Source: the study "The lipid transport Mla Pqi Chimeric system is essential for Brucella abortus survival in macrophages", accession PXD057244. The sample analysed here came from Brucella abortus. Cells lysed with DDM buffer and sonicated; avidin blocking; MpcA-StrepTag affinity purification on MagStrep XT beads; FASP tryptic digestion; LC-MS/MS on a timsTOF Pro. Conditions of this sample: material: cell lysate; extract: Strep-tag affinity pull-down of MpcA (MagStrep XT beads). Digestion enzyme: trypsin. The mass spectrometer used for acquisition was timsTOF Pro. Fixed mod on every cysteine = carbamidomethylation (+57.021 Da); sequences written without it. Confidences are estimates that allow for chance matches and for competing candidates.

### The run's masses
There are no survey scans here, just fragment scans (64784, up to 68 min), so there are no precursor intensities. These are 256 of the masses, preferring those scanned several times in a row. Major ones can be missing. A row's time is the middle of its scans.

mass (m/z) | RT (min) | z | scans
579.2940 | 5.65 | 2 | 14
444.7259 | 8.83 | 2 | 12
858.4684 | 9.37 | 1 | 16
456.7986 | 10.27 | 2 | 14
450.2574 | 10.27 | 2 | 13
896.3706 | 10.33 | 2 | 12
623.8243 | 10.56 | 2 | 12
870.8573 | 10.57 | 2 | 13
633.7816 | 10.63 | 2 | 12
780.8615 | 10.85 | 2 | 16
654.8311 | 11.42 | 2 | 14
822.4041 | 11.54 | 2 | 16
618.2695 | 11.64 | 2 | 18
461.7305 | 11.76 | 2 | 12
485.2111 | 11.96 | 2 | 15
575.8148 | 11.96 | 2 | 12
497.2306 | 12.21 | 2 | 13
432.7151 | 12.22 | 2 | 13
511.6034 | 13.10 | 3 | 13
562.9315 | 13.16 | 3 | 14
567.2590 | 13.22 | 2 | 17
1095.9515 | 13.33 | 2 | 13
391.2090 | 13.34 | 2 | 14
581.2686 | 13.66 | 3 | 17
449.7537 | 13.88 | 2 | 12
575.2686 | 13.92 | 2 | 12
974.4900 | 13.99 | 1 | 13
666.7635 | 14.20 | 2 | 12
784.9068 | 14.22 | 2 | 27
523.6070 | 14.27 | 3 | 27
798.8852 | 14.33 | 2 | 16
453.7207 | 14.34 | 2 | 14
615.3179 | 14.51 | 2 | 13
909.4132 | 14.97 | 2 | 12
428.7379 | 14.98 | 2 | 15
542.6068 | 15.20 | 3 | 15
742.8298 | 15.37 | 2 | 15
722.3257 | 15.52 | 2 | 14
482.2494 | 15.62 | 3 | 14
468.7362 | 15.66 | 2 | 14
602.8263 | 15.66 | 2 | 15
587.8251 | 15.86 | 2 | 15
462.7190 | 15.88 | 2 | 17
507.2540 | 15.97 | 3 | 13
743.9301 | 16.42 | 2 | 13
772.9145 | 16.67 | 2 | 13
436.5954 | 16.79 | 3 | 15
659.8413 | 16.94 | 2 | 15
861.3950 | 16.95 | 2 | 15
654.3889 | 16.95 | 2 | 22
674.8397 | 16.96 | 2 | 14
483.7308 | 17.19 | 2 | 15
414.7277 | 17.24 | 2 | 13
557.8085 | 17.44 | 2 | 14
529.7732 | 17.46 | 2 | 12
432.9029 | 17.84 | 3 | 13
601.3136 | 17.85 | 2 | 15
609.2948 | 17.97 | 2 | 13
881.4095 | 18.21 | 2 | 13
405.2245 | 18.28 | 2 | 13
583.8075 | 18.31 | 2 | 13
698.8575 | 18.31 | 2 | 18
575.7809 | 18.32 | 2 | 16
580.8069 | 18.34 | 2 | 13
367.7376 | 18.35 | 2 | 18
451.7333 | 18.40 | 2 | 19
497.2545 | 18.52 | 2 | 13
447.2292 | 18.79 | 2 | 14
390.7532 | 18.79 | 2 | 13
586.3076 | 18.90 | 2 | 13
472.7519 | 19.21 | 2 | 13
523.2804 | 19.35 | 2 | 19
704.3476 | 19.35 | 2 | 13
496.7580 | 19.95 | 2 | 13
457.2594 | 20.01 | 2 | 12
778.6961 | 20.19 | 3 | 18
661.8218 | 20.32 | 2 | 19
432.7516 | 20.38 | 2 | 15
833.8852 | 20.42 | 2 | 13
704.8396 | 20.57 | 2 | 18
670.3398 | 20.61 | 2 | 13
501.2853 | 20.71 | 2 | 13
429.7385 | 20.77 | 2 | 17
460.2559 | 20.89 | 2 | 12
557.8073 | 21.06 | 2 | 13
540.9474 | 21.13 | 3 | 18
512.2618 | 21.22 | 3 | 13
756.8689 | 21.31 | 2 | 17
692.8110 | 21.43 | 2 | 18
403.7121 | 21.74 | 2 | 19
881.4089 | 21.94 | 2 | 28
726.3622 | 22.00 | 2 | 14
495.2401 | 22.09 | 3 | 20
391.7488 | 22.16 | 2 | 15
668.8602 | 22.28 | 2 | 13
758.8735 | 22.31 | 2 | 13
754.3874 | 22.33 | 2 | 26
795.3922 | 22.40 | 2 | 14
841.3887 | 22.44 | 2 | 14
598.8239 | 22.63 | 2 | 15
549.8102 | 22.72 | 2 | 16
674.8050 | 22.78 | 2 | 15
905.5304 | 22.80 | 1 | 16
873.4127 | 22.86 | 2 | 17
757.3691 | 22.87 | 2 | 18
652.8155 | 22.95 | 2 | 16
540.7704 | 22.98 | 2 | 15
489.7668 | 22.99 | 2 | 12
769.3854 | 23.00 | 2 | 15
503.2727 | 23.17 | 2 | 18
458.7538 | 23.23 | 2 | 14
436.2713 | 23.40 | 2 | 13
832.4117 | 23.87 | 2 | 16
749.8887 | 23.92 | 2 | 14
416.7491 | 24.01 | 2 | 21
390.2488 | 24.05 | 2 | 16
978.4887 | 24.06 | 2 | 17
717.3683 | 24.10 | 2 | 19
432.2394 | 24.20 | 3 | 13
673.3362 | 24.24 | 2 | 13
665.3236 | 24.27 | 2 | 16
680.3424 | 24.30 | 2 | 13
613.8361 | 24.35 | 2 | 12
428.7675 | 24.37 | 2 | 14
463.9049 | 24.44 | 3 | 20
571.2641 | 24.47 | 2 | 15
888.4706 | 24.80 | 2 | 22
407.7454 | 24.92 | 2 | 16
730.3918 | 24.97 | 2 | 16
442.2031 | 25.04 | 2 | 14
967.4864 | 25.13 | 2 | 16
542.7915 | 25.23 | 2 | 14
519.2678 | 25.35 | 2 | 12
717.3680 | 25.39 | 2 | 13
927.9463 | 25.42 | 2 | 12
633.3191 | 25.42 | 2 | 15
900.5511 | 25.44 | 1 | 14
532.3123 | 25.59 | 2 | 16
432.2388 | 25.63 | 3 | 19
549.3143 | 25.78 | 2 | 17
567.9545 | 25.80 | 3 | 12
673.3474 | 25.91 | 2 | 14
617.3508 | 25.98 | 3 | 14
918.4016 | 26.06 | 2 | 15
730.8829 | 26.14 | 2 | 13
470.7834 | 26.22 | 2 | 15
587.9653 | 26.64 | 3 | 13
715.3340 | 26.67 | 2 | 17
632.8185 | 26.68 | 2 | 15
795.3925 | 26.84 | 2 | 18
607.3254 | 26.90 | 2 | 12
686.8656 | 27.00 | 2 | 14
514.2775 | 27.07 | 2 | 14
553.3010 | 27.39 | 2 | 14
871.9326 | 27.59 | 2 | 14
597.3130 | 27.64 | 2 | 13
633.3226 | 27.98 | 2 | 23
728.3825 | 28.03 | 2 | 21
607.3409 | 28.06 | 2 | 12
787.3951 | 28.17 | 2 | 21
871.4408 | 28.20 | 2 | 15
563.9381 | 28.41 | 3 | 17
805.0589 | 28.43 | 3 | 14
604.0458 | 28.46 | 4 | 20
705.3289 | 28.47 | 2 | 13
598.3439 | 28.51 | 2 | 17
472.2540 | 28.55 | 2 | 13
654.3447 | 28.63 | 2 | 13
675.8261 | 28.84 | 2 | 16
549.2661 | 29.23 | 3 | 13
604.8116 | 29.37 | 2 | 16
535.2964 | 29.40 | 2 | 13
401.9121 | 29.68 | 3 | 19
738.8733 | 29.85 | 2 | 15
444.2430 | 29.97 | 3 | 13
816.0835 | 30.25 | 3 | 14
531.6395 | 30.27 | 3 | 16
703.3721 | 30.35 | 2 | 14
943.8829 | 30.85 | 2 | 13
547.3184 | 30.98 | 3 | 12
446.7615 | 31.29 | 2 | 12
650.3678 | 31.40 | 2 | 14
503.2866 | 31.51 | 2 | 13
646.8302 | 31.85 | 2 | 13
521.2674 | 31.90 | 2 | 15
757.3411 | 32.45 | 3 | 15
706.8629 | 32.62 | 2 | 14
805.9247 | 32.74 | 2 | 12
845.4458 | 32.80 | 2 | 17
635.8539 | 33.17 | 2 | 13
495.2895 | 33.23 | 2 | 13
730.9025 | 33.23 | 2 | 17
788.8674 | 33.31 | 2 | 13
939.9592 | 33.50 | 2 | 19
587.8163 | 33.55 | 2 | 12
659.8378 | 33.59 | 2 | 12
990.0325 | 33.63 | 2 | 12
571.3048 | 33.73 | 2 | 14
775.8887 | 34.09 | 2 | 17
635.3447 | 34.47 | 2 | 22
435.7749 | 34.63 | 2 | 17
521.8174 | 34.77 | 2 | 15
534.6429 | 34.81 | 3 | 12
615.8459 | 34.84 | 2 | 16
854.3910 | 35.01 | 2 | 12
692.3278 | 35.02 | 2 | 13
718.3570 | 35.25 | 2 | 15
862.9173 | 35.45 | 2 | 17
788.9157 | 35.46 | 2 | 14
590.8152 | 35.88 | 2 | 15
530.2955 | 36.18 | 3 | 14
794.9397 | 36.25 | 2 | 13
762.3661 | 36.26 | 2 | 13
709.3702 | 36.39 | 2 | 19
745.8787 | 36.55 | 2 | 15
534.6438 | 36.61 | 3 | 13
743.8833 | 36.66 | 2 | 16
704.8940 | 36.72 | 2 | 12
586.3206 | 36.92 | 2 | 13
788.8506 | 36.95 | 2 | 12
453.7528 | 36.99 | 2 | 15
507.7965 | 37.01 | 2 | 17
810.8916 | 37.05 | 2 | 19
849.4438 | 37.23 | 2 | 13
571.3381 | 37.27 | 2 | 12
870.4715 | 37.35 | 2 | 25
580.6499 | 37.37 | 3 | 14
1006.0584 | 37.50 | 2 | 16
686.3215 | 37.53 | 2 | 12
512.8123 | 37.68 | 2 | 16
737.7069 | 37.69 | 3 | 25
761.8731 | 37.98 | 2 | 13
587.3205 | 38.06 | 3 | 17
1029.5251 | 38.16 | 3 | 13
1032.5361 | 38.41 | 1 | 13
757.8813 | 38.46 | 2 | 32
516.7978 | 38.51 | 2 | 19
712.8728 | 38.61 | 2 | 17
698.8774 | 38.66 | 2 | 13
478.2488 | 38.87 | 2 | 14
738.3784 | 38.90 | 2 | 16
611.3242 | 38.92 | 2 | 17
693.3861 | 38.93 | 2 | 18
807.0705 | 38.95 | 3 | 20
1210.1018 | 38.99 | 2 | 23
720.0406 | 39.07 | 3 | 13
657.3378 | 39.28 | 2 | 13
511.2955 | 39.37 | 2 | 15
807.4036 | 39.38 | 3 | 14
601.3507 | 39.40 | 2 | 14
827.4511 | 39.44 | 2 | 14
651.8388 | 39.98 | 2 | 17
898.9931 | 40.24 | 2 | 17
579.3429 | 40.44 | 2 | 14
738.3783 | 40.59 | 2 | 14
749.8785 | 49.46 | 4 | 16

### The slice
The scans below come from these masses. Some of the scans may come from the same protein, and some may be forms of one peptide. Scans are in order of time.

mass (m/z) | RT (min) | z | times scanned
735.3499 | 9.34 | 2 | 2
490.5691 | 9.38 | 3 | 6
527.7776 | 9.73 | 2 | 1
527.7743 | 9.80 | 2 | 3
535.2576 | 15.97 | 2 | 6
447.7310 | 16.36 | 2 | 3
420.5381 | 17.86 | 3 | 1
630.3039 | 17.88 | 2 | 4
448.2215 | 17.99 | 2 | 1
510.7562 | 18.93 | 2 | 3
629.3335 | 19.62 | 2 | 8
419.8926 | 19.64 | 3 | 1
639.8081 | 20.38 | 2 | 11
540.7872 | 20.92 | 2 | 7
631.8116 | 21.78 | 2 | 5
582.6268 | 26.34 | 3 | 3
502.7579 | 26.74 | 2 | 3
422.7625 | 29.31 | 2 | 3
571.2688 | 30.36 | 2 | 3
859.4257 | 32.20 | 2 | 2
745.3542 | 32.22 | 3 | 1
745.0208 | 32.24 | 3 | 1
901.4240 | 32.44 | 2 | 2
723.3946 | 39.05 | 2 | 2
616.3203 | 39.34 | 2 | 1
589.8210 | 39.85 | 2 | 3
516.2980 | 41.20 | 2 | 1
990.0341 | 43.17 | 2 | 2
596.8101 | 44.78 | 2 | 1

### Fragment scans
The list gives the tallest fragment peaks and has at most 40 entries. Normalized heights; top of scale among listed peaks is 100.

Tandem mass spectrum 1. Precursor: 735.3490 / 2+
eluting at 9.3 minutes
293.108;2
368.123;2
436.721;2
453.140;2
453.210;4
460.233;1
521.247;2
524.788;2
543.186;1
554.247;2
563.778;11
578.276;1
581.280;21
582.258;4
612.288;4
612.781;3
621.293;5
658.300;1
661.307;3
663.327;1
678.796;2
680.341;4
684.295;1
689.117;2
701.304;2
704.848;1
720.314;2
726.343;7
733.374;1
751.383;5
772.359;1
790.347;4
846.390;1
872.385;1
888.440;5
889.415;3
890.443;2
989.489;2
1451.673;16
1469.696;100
Best match: IDDHTHAVPHGDR
Reliability: almost certain, 99%
From: Valine--tRNA ligase (valS, Q57DG5)
Matched peaks: 563.778 y10^2, 581.280 y5, 582.258 b5, 612.288 y11-18^2, 612.781 y11-17^2, 621.293 y11^2, 663.327 y6-17, 678.796 y12^2, 680.341 y6, 701.304 b6-18, 726.343 precursor-18^2, 733.374 y7-18, 751.383 y7, 790.347 b7, 888.440 y8, 889.415 b8, 989.489 y9

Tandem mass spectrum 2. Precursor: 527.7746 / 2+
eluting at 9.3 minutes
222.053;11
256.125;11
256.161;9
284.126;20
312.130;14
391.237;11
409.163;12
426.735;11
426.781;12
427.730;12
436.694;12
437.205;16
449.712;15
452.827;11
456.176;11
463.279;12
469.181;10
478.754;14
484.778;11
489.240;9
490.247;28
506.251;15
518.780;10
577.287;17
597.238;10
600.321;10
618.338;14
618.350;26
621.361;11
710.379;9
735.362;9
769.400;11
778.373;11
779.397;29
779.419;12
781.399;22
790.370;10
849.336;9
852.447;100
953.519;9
Best match: TTAYKVDEK
Reliability: almost certain, 99%
From: Protein-methionine-sulfoxide reductase catalytic subunit MsrP (msrP, Q579K3)
Matched peaks: 256.125 b3-18, 391.237 internal-YKV, 426.735 y7^2, 437.205 b4, 490.247 y4, 618.350 y5, 779.397 b7, 781.399 y6, 852.447 y7

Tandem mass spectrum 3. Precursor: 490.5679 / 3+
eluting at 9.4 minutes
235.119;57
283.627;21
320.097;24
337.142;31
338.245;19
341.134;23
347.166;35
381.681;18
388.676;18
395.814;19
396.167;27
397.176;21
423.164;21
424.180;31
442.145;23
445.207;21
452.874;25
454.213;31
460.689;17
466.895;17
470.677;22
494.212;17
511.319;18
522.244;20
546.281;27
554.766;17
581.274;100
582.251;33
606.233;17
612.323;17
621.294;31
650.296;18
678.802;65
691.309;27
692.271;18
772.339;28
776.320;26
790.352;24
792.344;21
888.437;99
Same neutral mass as scan 1, at another charge and at about the same time. Shared peaks include scan 1's b5, b7, y5, y8, y11^2 and y12^2.
Best match: IDDHTHAVPHGDR
Reliability: almost certain, 99%
From: Valine--tRNA ligase (valS, Q57DG5)
Matched peaks: 347.166 y3, 445.207 b8^2, 452.874 y12^3, 554.766 y10-18^2, 581.274 y5, 582.251 b5, 621.294 y11^2, 678.802 y12^2, 772.339 b7-18, 790.352 b7, 888.437 y8

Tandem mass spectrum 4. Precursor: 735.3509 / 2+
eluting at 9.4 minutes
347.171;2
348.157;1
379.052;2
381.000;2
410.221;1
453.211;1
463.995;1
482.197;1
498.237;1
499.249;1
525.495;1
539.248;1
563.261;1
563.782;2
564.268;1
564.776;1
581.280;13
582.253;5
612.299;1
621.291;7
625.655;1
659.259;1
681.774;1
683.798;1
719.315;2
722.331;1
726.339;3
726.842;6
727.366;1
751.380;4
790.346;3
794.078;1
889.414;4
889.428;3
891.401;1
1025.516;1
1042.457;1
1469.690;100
The same precursor as scan 1 and at about the same time. The peaks in common include that scan's b5, b7, b8, y5, y7, y10^2 and y11^2.
Best match: IDDHTHAVPHGDR
Reliability: almost certain, 99%
From: Valine--tRNA ligase (valS, Q57DG5)
Matched peaks: 347.171 y3, 563.261 y5-18, 563.782 y10^2, 581.280 y5, 582.253 b5, 621.291 y11^2, 719.315 b6, 726.339 precursor-18^2, 726.842 precursor-17^2, 751.380 y7, 790.346 b7, 889.414 b8, 1469.690 precursor

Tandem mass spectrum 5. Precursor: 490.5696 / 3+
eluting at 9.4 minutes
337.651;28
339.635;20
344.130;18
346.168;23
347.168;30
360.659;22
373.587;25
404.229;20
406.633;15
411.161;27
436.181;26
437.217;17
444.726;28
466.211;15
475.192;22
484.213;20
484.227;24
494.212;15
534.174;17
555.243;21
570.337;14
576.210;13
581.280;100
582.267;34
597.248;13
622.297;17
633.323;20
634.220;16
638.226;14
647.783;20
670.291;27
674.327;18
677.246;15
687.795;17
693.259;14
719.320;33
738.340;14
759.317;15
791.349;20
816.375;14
Best match: IDDHTHAVPHGDR
Reliability: highly likely, 90%
From: Valine--tRNA ligase (valS, Q57DG5)
Matched peaks: 347.168 y3, 444.726 y8^2, 466.211 y4-18, 484.227 y4, 581.280 y5, 670.291 y12-17^2

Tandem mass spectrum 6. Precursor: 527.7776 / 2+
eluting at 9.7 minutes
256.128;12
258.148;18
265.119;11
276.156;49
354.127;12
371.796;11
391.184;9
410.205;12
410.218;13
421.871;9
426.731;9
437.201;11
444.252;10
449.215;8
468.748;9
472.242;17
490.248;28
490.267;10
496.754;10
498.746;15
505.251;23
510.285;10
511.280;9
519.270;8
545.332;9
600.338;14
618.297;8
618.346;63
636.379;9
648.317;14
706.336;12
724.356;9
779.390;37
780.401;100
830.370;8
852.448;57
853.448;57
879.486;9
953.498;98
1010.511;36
The same precursor as scan 2 and at about the same time. Recurring here: that scan's b4, b7, y4, y5, y7 and y7^2.
Best match: TTAYKVDEK
Reliability: almost certain, 99%
From: Protein-methionine-sulfoxide reductase catalytic subunit MsrP (msrP, Q579K3)
Matched peaks: 256.128 b3-18, 258.148 y2-18, 276.156 y2, 391.184 y3, 426.731 y7^2, 437.201 b4, 472.242 y4-18, 490.248 y4, 519.270 precursor-17^2, 600.338 y5-18, 618.346 y5, 779.390 b7, 852.448 y7, 853.448 y7 isotope, 953.498 y8

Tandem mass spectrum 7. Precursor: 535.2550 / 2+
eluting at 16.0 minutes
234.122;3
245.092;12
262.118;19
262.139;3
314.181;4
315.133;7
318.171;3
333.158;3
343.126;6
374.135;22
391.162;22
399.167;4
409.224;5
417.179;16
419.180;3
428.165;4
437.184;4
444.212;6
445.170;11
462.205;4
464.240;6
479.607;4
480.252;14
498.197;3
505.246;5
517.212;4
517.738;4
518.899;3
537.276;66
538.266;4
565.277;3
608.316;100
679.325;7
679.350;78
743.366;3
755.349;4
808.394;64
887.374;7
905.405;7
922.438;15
Best match: FNEAAGAAYR
Reliability: almost certain, 99%
From: Valine--tRNA ligase (valS, Q57DG5)
Matched peaks: 234.122 a2, 245.092 b2-17, 262.118 b2, 374.135 b3-17, 391.162 b3, 409.224 y3, 445.170 b4-17, 462.205 b4, 480.252 y4, 537.276 y5, 608.316 y6, 679.350 y7, 808.394 y8, 905.405 y9-17, 922.438 y9

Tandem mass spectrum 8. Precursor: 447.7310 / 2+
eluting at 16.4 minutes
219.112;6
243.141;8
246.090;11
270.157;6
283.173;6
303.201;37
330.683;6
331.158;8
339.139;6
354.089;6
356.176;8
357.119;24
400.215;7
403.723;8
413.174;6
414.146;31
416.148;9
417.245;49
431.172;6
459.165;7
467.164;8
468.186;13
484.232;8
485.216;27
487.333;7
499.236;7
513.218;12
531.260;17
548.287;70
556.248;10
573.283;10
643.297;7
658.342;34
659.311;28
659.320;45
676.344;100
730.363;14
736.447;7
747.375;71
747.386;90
Best match: FAQMNGVK
Reliability: almost certain, 99%
From: Valine--tRNA ligase (valS, Q57DG5)
Matched peaks: 219.112 b2, 246.090 internal-MN, 303.201 y3, 400.215 y4-17, 417.245 y4, 431.172 internal-QMNG, 531.260 y5-17, 548.287 y5, 659.320 y6-17, 676.344 y6, 730.363 y7-17, 747.386 y7

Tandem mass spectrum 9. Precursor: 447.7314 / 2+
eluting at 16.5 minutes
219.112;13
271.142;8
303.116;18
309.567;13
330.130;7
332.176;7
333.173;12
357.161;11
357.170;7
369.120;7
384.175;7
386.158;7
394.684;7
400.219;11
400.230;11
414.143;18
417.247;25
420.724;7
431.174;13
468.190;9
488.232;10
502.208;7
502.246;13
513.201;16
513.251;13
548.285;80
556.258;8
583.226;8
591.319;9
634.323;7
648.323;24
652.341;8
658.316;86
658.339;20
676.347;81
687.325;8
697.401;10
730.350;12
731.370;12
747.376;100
Same precursor as scan 8 and at about the same time. Shared peaks include scan 8's b2, y4, y5, y6 and y7.
Best match: FAQMNGVK
Reliability: almost certain, 99%
From: Valine--tRNA ligase (valS, Q57DG5)
Matched peaks: 219.112 b2, 271.142 internal-NGV, 400.219 y4-17, 417.247 y4, 548.285 y5, 676.347 y6, 730.350 y7-17, 747.376 y7

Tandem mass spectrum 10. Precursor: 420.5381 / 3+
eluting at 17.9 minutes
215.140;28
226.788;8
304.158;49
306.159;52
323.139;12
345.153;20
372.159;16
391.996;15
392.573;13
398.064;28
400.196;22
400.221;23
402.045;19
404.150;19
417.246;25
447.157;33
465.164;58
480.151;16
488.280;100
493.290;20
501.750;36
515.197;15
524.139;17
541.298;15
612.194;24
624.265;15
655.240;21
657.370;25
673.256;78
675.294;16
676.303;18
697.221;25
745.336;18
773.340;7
Best match: AHYGEDVALER
Reliability: almost certain, 99%
From: Valine--tRNA ligase (valS, Q57DG5)
Matched peaks: 304.158 y2, 372.159 b3, 400.221 y3-17, 417.246 y3, 488.280 y4, 655.240 b6-18, 673.256 b6

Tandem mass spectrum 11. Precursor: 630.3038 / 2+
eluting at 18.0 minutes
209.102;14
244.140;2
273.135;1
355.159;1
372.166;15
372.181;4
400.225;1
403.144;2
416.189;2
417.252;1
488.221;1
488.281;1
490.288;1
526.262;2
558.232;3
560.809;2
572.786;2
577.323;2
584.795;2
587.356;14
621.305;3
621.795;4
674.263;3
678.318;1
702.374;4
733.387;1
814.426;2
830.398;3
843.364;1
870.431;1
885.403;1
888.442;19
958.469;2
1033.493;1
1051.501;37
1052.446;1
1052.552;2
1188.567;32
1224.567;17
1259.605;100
The same neutral mass as scan 10, at another charge and at about the same time. Recurring here: that scan's b3, y3 and y4.
Best match: AHYGEDVALER
Reliability: almost certain, 99%
From: Valine--tRNA ligase (valS, Q57DG5)
Matched peaks: 209.102 b2, 372.166 b3, 400.225 y3-17, 417.252 y3, 488.281 y4, 526.262 y9^2, 558.232 b5, 587.356 y5, 621.305 precursor-18^2, 621.795 precursor-17^2, 702.374 y6, 843.364 b8, 870.431 y8-18, 888.442 y8, 1033.493 y9-18, 1051.501 y9, 1188.567 y10, 1259.605 precursor

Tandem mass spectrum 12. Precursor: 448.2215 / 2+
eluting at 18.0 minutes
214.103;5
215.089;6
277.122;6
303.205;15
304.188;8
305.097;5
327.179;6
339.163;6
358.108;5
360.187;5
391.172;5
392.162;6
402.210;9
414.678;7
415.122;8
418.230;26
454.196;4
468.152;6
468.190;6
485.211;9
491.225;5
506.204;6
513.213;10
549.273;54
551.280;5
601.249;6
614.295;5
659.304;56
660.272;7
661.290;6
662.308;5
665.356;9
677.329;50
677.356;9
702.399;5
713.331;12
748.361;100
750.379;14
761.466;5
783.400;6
Relative to scan 9, the neutral mass is about 0.98 Da heavier. Moved by the same mass: that scan's y4 to 418.230, y5 to 549.273, y6 to 677.329, y7 to 748.361.
Best match: FAQMN(deam)GVK
Reliability: almost certain, 98%
From: Valine--tRNA ligase (valS, Q57DG5)
Matched peaks: 303.205 y3, 339.163 y6^2, 418.230 y4, 549.273 y5, 677.329 y6, 748.361 y7

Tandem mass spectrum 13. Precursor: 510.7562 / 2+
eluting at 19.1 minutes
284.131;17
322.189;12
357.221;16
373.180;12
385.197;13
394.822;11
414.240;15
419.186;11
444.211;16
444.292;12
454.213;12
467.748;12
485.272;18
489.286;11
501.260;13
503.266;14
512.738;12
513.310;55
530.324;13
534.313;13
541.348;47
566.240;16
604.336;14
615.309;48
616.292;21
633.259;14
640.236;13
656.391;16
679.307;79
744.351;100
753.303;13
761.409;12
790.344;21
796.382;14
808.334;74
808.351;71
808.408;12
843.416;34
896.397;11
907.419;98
Best match: IVELM(ox)DER
Reliability: almost certain, 99%
From: Valine--tRNA ligase (valS, Q57DG5)
Matched peaks: 419.186 y3, 454.213 y7^2, 615.309 y5-64, 679.307 y5, 744.351 y6-64, 790.344 y6-18, 808.351 y6, 843.416 y7-64, 907.419 y7

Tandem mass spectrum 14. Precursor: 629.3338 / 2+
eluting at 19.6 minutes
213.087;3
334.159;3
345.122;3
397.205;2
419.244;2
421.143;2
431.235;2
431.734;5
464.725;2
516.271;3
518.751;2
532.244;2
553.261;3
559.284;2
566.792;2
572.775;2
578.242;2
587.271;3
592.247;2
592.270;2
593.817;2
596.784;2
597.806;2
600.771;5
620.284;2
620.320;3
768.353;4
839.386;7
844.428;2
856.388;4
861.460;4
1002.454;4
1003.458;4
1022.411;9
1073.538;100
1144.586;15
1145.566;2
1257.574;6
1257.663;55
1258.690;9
Best match: LAPDFRPENAK
Reliability: highly likely, 85%
From: Valine--tRNA ligase (valS, Q57DG5)
Matched peaks: 213.087 internal-PD, 397.205 b4, 431.235 y7^2, 620.320 precursor-18^2, 844.428 y7-17, 861.460 y7, 1073.538 y9, 1144.586 y10, 1257.663 precursor

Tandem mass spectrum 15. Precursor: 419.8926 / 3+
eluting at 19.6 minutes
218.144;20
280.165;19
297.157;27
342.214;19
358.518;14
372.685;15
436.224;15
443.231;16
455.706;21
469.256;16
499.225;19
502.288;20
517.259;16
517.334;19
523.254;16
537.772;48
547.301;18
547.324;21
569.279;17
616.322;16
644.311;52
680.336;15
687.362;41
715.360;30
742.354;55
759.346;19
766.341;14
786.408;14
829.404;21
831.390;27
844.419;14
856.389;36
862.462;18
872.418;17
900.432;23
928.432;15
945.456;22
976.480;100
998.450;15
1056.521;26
Best match: LAPDFRPENAK
Reliability: about even, 60%
From: Valine--tRNA ligase (valS, Q57DG5), if the peptide is right
Matched peaks: 358.518 y9^3, 443.231 y4-18, 844.419 y7-17, 976.480 y8, 1056.521 y9-17

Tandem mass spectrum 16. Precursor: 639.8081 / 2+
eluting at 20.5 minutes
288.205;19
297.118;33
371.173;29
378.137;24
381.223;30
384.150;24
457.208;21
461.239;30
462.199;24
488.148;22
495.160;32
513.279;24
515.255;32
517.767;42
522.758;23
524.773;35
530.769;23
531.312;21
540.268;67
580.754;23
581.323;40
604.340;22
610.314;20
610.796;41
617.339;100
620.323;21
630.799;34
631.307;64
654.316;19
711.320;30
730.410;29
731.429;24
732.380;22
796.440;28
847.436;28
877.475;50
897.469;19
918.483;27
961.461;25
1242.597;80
Best match: AESGGM(ox)ISNQLR
Reliability: highly likely, 90%
From: Valine--tRNA ligase (valS, Q57DG5)
Matched peaks: 288.205 y2, 384.150 b5-18, 462.199 internal-M(ox)ISN, 513.279 y4-17, 530.769 y10-18^2, 617.339 y5, 630.799 precursor-18^2, 631.307 precursor-17^2, 730.410 y6

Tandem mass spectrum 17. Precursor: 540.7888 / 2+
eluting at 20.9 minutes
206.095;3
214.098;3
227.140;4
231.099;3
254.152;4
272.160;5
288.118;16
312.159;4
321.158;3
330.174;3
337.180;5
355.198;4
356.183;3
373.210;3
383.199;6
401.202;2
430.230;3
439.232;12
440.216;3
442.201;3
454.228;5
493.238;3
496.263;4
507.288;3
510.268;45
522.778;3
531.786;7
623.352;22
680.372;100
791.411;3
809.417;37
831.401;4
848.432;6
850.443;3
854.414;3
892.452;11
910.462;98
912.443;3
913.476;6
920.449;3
Best match: AVTEGIATYR
Reliability: almost certain, 99%
From: Valine--tRNA ligase (valS, Q57DG5)
Matched peaks: 231.099 internal-TE, 254.152 b3-18, 272.160 b3, 288.118 internal-TEG, 321.158 y2-17, 373.210 a4, 401.202 b4, 439.232 y3, 440.216 b5-18, 493.238 y4-17, 496.263 y9-18^2, 510.268 y4, 531.786 precursor-18^2, 623.352 y5, 680.372 y6, 791.411 y7-18, 809.417 y7, 892.452 y8-18, 910.462 y8

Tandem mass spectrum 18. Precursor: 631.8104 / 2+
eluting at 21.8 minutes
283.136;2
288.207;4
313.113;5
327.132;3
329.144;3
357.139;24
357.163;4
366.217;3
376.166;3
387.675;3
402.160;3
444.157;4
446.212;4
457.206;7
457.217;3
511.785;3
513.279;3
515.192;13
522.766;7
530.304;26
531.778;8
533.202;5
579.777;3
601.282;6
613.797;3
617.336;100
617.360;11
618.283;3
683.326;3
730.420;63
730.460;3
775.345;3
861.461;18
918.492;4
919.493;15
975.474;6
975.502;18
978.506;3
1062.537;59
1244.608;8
Against scan 16, the neutral mass is about 16.00 Da lighter. Shared peaks include scan 16's y2, y5 and y6.
Best match: AESGGMISNQLR
Reliability: almost certain, 99%
From: Valine--tRNA ligase (valS, Q57DG5)
Matched peaks: 288.207 y2, 327.132 b4-18, 402.160 b5, 513.279 y4-17, 515.192 b6-18, 522.766 y10-18^2, 530.304 y4, 533.202 b6, 617.336 y5, 730.420 y6, 861.461 y7, 918.492 y8, 975.502 y9, 1062.537 y10

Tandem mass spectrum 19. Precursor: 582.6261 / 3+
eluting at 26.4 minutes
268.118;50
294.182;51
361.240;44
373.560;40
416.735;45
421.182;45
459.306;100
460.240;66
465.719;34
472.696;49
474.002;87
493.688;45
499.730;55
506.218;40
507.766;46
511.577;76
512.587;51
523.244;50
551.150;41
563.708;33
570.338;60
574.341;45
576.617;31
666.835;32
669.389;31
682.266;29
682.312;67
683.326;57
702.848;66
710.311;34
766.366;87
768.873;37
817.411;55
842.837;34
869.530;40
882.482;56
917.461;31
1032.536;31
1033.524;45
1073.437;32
Best match: ITPAHDFNDFEVGKR
Reliability: about even, 60%
From: Valine--tRNA ligase (valS, Q57DG5), if the peptide is right
Matched peaks: 294.182 b3-18, 421.182 internal-PAHD, 459.306 y4, 570.338 y5-18, 576.617 precursor-18^3, 682.312 y11^2, 766.366 y13^2

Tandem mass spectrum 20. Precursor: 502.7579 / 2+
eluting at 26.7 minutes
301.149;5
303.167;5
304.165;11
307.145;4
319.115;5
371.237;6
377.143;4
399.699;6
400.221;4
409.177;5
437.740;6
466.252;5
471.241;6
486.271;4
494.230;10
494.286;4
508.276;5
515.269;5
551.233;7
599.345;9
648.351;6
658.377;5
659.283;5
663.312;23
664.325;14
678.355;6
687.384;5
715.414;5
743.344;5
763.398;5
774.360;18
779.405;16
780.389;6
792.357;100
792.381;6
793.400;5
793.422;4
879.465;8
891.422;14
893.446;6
Relative to scan 13, this peptide measures about 16.00 Da lighter. Shifted by that mass: scan 13's y5 to 663.312, y6 to 792.357, y7 to 891.422.
Best match: IVELMDER
Reliability: almost certain, 99%
From: Valine--tRNA ligase (valS, Q57DG5)
Matched peaks: 304.165 y2, 663.312 y5, 774.360 y6-18, 792.357 y6, 891.422 y7

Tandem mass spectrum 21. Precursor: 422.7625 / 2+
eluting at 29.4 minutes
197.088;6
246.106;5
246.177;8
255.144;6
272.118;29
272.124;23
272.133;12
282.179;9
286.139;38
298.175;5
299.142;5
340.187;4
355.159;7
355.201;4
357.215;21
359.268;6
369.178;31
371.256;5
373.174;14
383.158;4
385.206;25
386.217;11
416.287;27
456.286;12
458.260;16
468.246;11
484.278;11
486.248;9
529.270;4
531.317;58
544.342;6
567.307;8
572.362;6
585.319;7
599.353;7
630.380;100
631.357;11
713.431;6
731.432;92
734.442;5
Best match: LTVDGLVK
Reliability: almost certain, 99%
From: Protein-methionine-sulfoxide reductase catalytic subunit MsrP (msrP, Q579K3)
Matched peaks: 246.177 y2, 272.124 internal-VDG, 286.139 internal-DGL, 357.215 y7-18^2, 359.268 y3, 373.174 internal-TVDG, 385.206 internal-VDGL, 416.287 y4, 458.260 a5, 468.246 b5-18, 486.248 b5, 531.317 y5, 630.380 y6, 713.431 y7-18, 731.432 y7

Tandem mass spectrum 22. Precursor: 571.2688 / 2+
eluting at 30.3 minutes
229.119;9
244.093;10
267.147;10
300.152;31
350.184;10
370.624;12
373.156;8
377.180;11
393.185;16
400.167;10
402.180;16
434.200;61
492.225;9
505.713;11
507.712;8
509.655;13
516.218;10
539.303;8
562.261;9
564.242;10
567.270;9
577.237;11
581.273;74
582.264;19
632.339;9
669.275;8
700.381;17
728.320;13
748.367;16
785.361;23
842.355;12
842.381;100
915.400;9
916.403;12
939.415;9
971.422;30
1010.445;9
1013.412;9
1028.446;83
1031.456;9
Best match: IGEGGFFGSDR
Reliability: almost certain, 99%
From: Protein-methionine-sulfoxide reductase catalytic subunit MsrP (msrP, Q579K3)
Matched peaks: 244.093 internal-GEG, 300.152 b3, 377.180 y3, 393.185 y7^2, 434.200 y4, 505.713 y10-18^2, 562.261 precursor-18^2, 564.242 y5-17, 581.273 y5, 785.361 y7, 842.381 y8, 971.422 y9, 1010.445 y10-18, 1028.446 y10

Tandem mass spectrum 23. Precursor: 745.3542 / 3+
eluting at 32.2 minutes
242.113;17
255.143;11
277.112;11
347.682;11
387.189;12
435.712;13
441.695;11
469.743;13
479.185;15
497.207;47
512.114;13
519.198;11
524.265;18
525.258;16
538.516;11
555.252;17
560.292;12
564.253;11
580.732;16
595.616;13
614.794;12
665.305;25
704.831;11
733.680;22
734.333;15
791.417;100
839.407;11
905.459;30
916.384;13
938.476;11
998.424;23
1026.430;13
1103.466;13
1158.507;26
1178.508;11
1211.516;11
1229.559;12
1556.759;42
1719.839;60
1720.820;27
Best match: QAANEYGFYANVNPAVDHPR isolated at M+1
Reliability: more likely than not, 65%
From: Protein-methionine-sulfoxide reductase catalytic subunit MsrP (msrP, Q579K3), if the peptide is right
Matched peaks: 255.143 y2-17, 347.682 y6^2, 497.207 b5-17, 524.265 y4, 791.417 y7, 905.459 y8, 1026.430 b9-18, 1211.516 b11-18, 1556.759 y14, 1719.839 y15

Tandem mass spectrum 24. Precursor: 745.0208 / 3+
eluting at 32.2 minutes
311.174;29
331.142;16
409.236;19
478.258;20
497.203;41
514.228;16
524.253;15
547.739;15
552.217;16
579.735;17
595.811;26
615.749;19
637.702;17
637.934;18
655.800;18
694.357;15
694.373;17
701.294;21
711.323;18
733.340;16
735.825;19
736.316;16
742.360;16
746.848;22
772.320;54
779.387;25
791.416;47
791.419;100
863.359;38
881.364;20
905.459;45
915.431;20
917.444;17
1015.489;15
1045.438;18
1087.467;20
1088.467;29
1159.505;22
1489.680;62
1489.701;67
Best match: QAANEYGFYANVNPAVDHPR
Reliability: highly likely, 90%
From: Protein-methionine-sulfoxide reductase catalytic subunit MsrP (msrP, Q579K3)
Matched peaks: 311.174 internal-VNP, 409.236 y3, 497.203 b5-17, 514.228 b5, 524.253 y4, 694.357 y6, 791.416 y7, 863.359 b8-18, 881.364 b8, 905.459 y8

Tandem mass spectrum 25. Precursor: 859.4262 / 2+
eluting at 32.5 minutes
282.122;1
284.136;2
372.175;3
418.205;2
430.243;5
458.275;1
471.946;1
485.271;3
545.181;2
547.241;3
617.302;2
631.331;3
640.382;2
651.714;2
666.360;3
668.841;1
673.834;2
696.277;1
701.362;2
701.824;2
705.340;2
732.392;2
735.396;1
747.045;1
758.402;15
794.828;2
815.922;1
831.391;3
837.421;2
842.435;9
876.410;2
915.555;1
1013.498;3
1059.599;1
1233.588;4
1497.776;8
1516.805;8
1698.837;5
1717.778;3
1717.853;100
Best match: SDPSANSGSFKPLPWK
Reliability: highly likely, 90%
From: Protein-methionine-sulfoxide reductase catalytic subunit MsrP (msrP, Q579K3)
Matched peaks: 430.243 y3, 640.382 y5, 666.360 y12^2, 701.362 y13-17^2, 758.402 y14^2, 815.922 y15^2, 1059.599 y9, 1497.776 y14-18, 1717.853 precursor
Further peaks fit a co-eluting peptide: LEELGYGNPVVEGEGR (2+), giving 372.175 b3, 418.205 y4, 842.435 y8, 876.410 b8, 1013.498 y10, 1233.588 y12

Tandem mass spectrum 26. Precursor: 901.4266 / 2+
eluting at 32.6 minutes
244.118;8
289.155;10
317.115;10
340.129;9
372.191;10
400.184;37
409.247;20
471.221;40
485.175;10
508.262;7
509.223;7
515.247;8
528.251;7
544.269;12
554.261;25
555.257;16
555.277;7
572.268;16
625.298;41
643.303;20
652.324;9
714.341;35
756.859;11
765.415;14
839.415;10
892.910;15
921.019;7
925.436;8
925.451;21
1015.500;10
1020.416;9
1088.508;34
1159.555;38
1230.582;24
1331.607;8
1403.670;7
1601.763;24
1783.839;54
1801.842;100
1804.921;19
Best match: AEAQATAAYCLDQVYK
Reliability: almost certain, 99%
From: Valine--tRNA ligase (valS, Q57DG5)
Matched peaks: 372.191 a4, 400.184 b4, 409.247 y3, 471.221 b5, 544.269 a6, 554.261 b6-18, 572.268 b6, 625.298 b7-18, 643.303 b7, 652.324 y5, 714.341 b8, 756.859 y13-18^2, 765.415 y6, 892.910 precursor-17^2, 925.451 y7, 1020.416 b10-17, 1088.508 y8, 1159.555 y9, 1230.582 y10, 1601.763 y14, 1801.842 precursor

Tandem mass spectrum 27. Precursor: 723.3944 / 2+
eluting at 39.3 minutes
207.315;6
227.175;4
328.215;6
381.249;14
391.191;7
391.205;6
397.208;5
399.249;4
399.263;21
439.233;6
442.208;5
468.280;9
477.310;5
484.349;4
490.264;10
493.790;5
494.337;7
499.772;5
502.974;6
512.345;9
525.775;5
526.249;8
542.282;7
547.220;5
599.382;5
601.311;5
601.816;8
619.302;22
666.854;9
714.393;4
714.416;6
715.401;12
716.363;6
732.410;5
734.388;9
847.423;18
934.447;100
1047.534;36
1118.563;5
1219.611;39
Best match: LLTAISDIEVESR
Reliability: almost certain, 99%
From: Valine--tRNA ligase (valS, Q57DG5)
Matched peaks: 227.175 b2, 381.249 b4-18, 391.191 y3, 399.263 b4, 484.349 a5, 490.264 y4, 494.337 b5-18, 512.345 b5, 599.382 b6, 601.311 y11-18^2, 619.302 y5, 666.854 y12^2, 714.393 b7, 847.423 y7, 934.447 y8, 1047.534 y9, 1118.563 y10, 1219.611 y11

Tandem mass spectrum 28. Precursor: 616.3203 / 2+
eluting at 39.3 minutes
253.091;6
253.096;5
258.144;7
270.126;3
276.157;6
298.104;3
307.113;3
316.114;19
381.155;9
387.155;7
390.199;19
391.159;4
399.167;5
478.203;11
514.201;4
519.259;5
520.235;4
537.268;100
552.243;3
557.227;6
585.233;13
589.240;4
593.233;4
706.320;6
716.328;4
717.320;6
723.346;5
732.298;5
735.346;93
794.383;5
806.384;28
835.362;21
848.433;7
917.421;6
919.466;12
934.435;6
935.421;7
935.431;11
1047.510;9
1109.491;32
Best match: ALIVELDGMDR
Reliability: highly likely, 90%
From: Valine--tRNA ligase (valS, Q57DG5)
Matched peaks: 478.203 y4, 593.233 y5, 706.320 y6, 835.362 y7, 934.435 y8, 1047.510 y9

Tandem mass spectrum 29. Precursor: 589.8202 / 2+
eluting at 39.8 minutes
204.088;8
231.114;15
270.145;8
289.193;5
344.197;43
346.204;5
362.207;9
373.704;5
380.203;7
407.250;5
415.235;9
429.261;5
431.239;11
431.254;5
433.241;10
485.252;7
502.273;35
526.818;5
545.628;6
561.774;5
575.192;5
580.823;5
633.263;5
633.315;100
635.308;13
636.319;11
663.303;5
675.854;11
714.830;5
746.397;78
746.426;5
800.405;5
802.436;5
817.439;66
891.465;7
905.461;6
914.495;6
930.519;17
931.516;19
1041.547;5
Best match: FTLAIMAAQGR
Reliability: almost certain, 99%
From: Valine--tRNA ligase (valS, Q57DG5)
Matched peaks: 231.114 b2-18, 344.197 b3-18, 362.207 b3, 373.704 y7^2, 415.235 b4-18, 431.239 y4, 433.241 b4, 485.252 y5-17, 502.273 y5, 580.823 precursor-18^2, 633.315 y6, 746.397 y7, 800.405 y8-17, 817.439 y8, 930.519 y9, 931.516 y9 isotope

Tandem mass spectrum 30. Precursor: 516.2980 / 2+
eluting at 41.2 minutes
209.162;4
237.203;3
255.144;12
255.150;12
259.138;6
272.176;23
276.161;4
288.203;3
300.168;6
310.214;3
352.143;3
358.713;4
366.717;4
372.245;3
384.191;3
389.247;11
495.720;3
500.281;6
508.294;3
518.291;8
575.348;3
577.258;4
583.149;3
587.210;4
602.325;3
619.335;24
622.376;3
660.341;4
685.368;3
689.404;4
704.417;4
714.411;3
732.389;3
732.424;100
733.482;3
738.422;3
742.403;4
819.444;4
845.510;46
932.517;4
Best match: WILTELTR
Reliability: almost certain, 99%
From: Valine--tRNA ligase (valS, Q57DG5)
Matched peaks: 259.138 y2-17, 272.176 a2, 276.161 y2, 300.168 b2, 366.717 y6^2, 389.247 y3, 500.281 y4-18, 518.291 y4, 602.325 y5-17, 619.335 y5, 714.411 y6-18, 732.424 y6, 738.422 b6-18, 845.510 y7

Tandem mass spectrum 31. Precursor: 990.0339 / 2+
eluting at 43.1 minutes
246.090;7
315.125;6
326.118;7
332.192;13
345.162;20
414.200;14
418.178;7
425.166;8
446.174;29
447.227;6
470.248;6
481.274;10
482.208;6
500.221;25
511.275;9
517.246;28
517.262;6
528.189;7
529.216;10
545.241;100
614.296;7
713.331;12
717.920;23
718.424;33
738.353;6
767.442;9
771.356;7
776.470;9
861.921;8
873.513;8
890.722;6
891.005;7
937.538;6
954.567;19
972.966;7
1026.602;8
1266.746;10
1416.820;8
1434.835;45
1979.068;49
Best match: AEMNVPAGAIAPVVVLDANK
Reliability: highly likely, 90%
From: Valine--tRNA ligase (valS, Q57DG5)
Matched peaks: 246.090 internal-MN, 332.192 y3, 345.162 internal-MNV, 414.200 internal-LDAN, 418.178 a4, 446.174 b4, 447.227 y4, 517.246 a5, 545.241 b5, 713.331 b7, 717.920 y15^2, 718.424 y15^2 isotope, 937.538 y9-17, 954.567 y9, 1266.746 y13, 1416.820 y15-18, 1434.835 y15, 1979.068 precursor

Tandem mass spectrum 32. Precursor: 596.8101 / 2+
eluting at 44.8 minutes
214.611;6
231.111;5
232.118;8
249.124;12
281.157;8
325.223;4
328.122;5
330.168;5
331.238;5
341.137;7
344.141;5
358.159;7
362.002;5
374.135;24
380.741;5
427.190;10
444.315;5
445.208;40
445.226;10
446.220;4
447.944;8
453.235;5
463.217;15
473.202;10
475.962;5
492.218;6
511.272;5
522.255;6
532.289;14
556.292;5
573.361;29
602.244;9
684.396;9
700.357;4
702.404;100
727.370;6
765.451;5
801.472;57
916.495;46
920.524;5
Best match: EFDVEELIAK
Reliability: almost certain, 99%
From: Protein-methionine-sulfoxide reductase catalytic subunit MsrP (msrP, Q579K3)
Matched peaks: 249.124 a2, 331.238 y3, 358.159 internal-VEE, 374.135 b3-18, 444.315 y4, 473.202 b4-18, 532.289 y9^2, 573.361 y5, 602.244 b5-18, 684.396 y6-18, 702.404 y6, 801.472 y7, 916.495 y8

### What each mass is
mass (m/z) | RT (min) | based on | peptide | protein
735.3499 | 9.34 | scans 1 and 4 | IDDHTHAVPHGDR | valS
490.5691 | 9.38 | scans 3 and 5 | IDDHTHAVPHGDR | valS
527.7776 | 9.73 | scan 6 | TTAYKVDEK | msrP
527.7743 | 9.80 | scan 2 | TTAYKVDEK | msrP
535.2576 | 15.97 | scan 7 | FNEAAGAAYR | valS
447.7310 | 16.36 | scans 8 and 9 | FAQMNGVK | valS
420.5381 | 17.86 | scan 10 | AHYGEDVALER | valS
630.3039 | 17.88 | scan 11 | AHYGEDVALER | valS
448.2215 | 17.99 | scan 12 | FAQMN(deam)GVK | valS
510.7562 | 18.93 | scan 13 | IVELM(ox)DER | valS
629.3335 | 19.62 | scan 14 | LAPDFRPENAK | valS
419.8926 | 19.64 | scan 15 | LAPDFRPENAK (uncertain) | valS, if the peptide is right
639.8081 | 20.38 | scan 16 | AESGGM(ox)ISNQLR | valS
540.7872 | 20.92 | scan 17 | AVTEGIATYR | valS
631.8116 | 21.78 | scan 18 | AESGGMISNQLR | valS
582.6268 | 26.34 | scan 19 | ITPAHDFNDFEVGKR (uncertain) | valS, if the peptide is right
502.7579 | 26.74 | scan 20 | IVELMDER | valS
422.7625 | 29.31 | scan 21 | LTVDGLVK | msrP
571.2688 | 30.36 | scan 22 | IGEGGFFGSDR | msrP
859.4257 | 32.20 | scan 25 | SDPSANSGSFKPLPWK | msrP
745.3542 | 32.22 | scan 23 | QAANEYGFYANVNPAVDHPR isolated at M+1 (uncertain) | msrP, if the peptide is right
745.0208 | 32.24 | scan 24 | QAANEYGFYANVNPAVDHPR | msrP
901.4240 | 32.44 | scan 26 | AEAQATAAYCLDQVYK | valS
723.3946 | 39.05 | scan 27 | LLTAISDIEVESR | valS
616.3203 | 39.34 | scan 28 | ALIVELDGMDR | valS
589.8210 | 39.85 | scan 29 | FTLAIMAAQGR | valS
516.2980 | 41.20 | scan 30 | WILTELTR | valS
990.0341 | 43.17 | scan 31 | AEMNVPAGAIAPVVVLDANK | valS
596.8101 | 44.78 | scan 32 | EFDVEELIAK | msrP

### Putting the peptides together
- Scans 1, 3, 4, 5, 7, 8, 9, 10, 11, 12, 13, 14, 16, 17, 18, 20, 26, 27, 28, 29, 30 and 31: 14 peptides of Valine--tRNA ligase (valS, Q57DG5). These scans cover residues 122-133, 182-194, 331-341, 348-355, 361-373, 464-474, 579-589, 614-632, 638-645, 649-668, 695-710 and 772-791 of its 910 residues. Scans 15 and 19 may belong here too.
- Scans 2, 6, 21, 22, 24, 25 and 32: 6 peptides of Protein-methionine-sulfoxide reductase catalytic subunit MsrP (msrP, Q579K3). These scans cover residues 56-64, 85-108, 112-121, 255-274 and 283-293 of its 319 residues. Scan 23 may belong here too.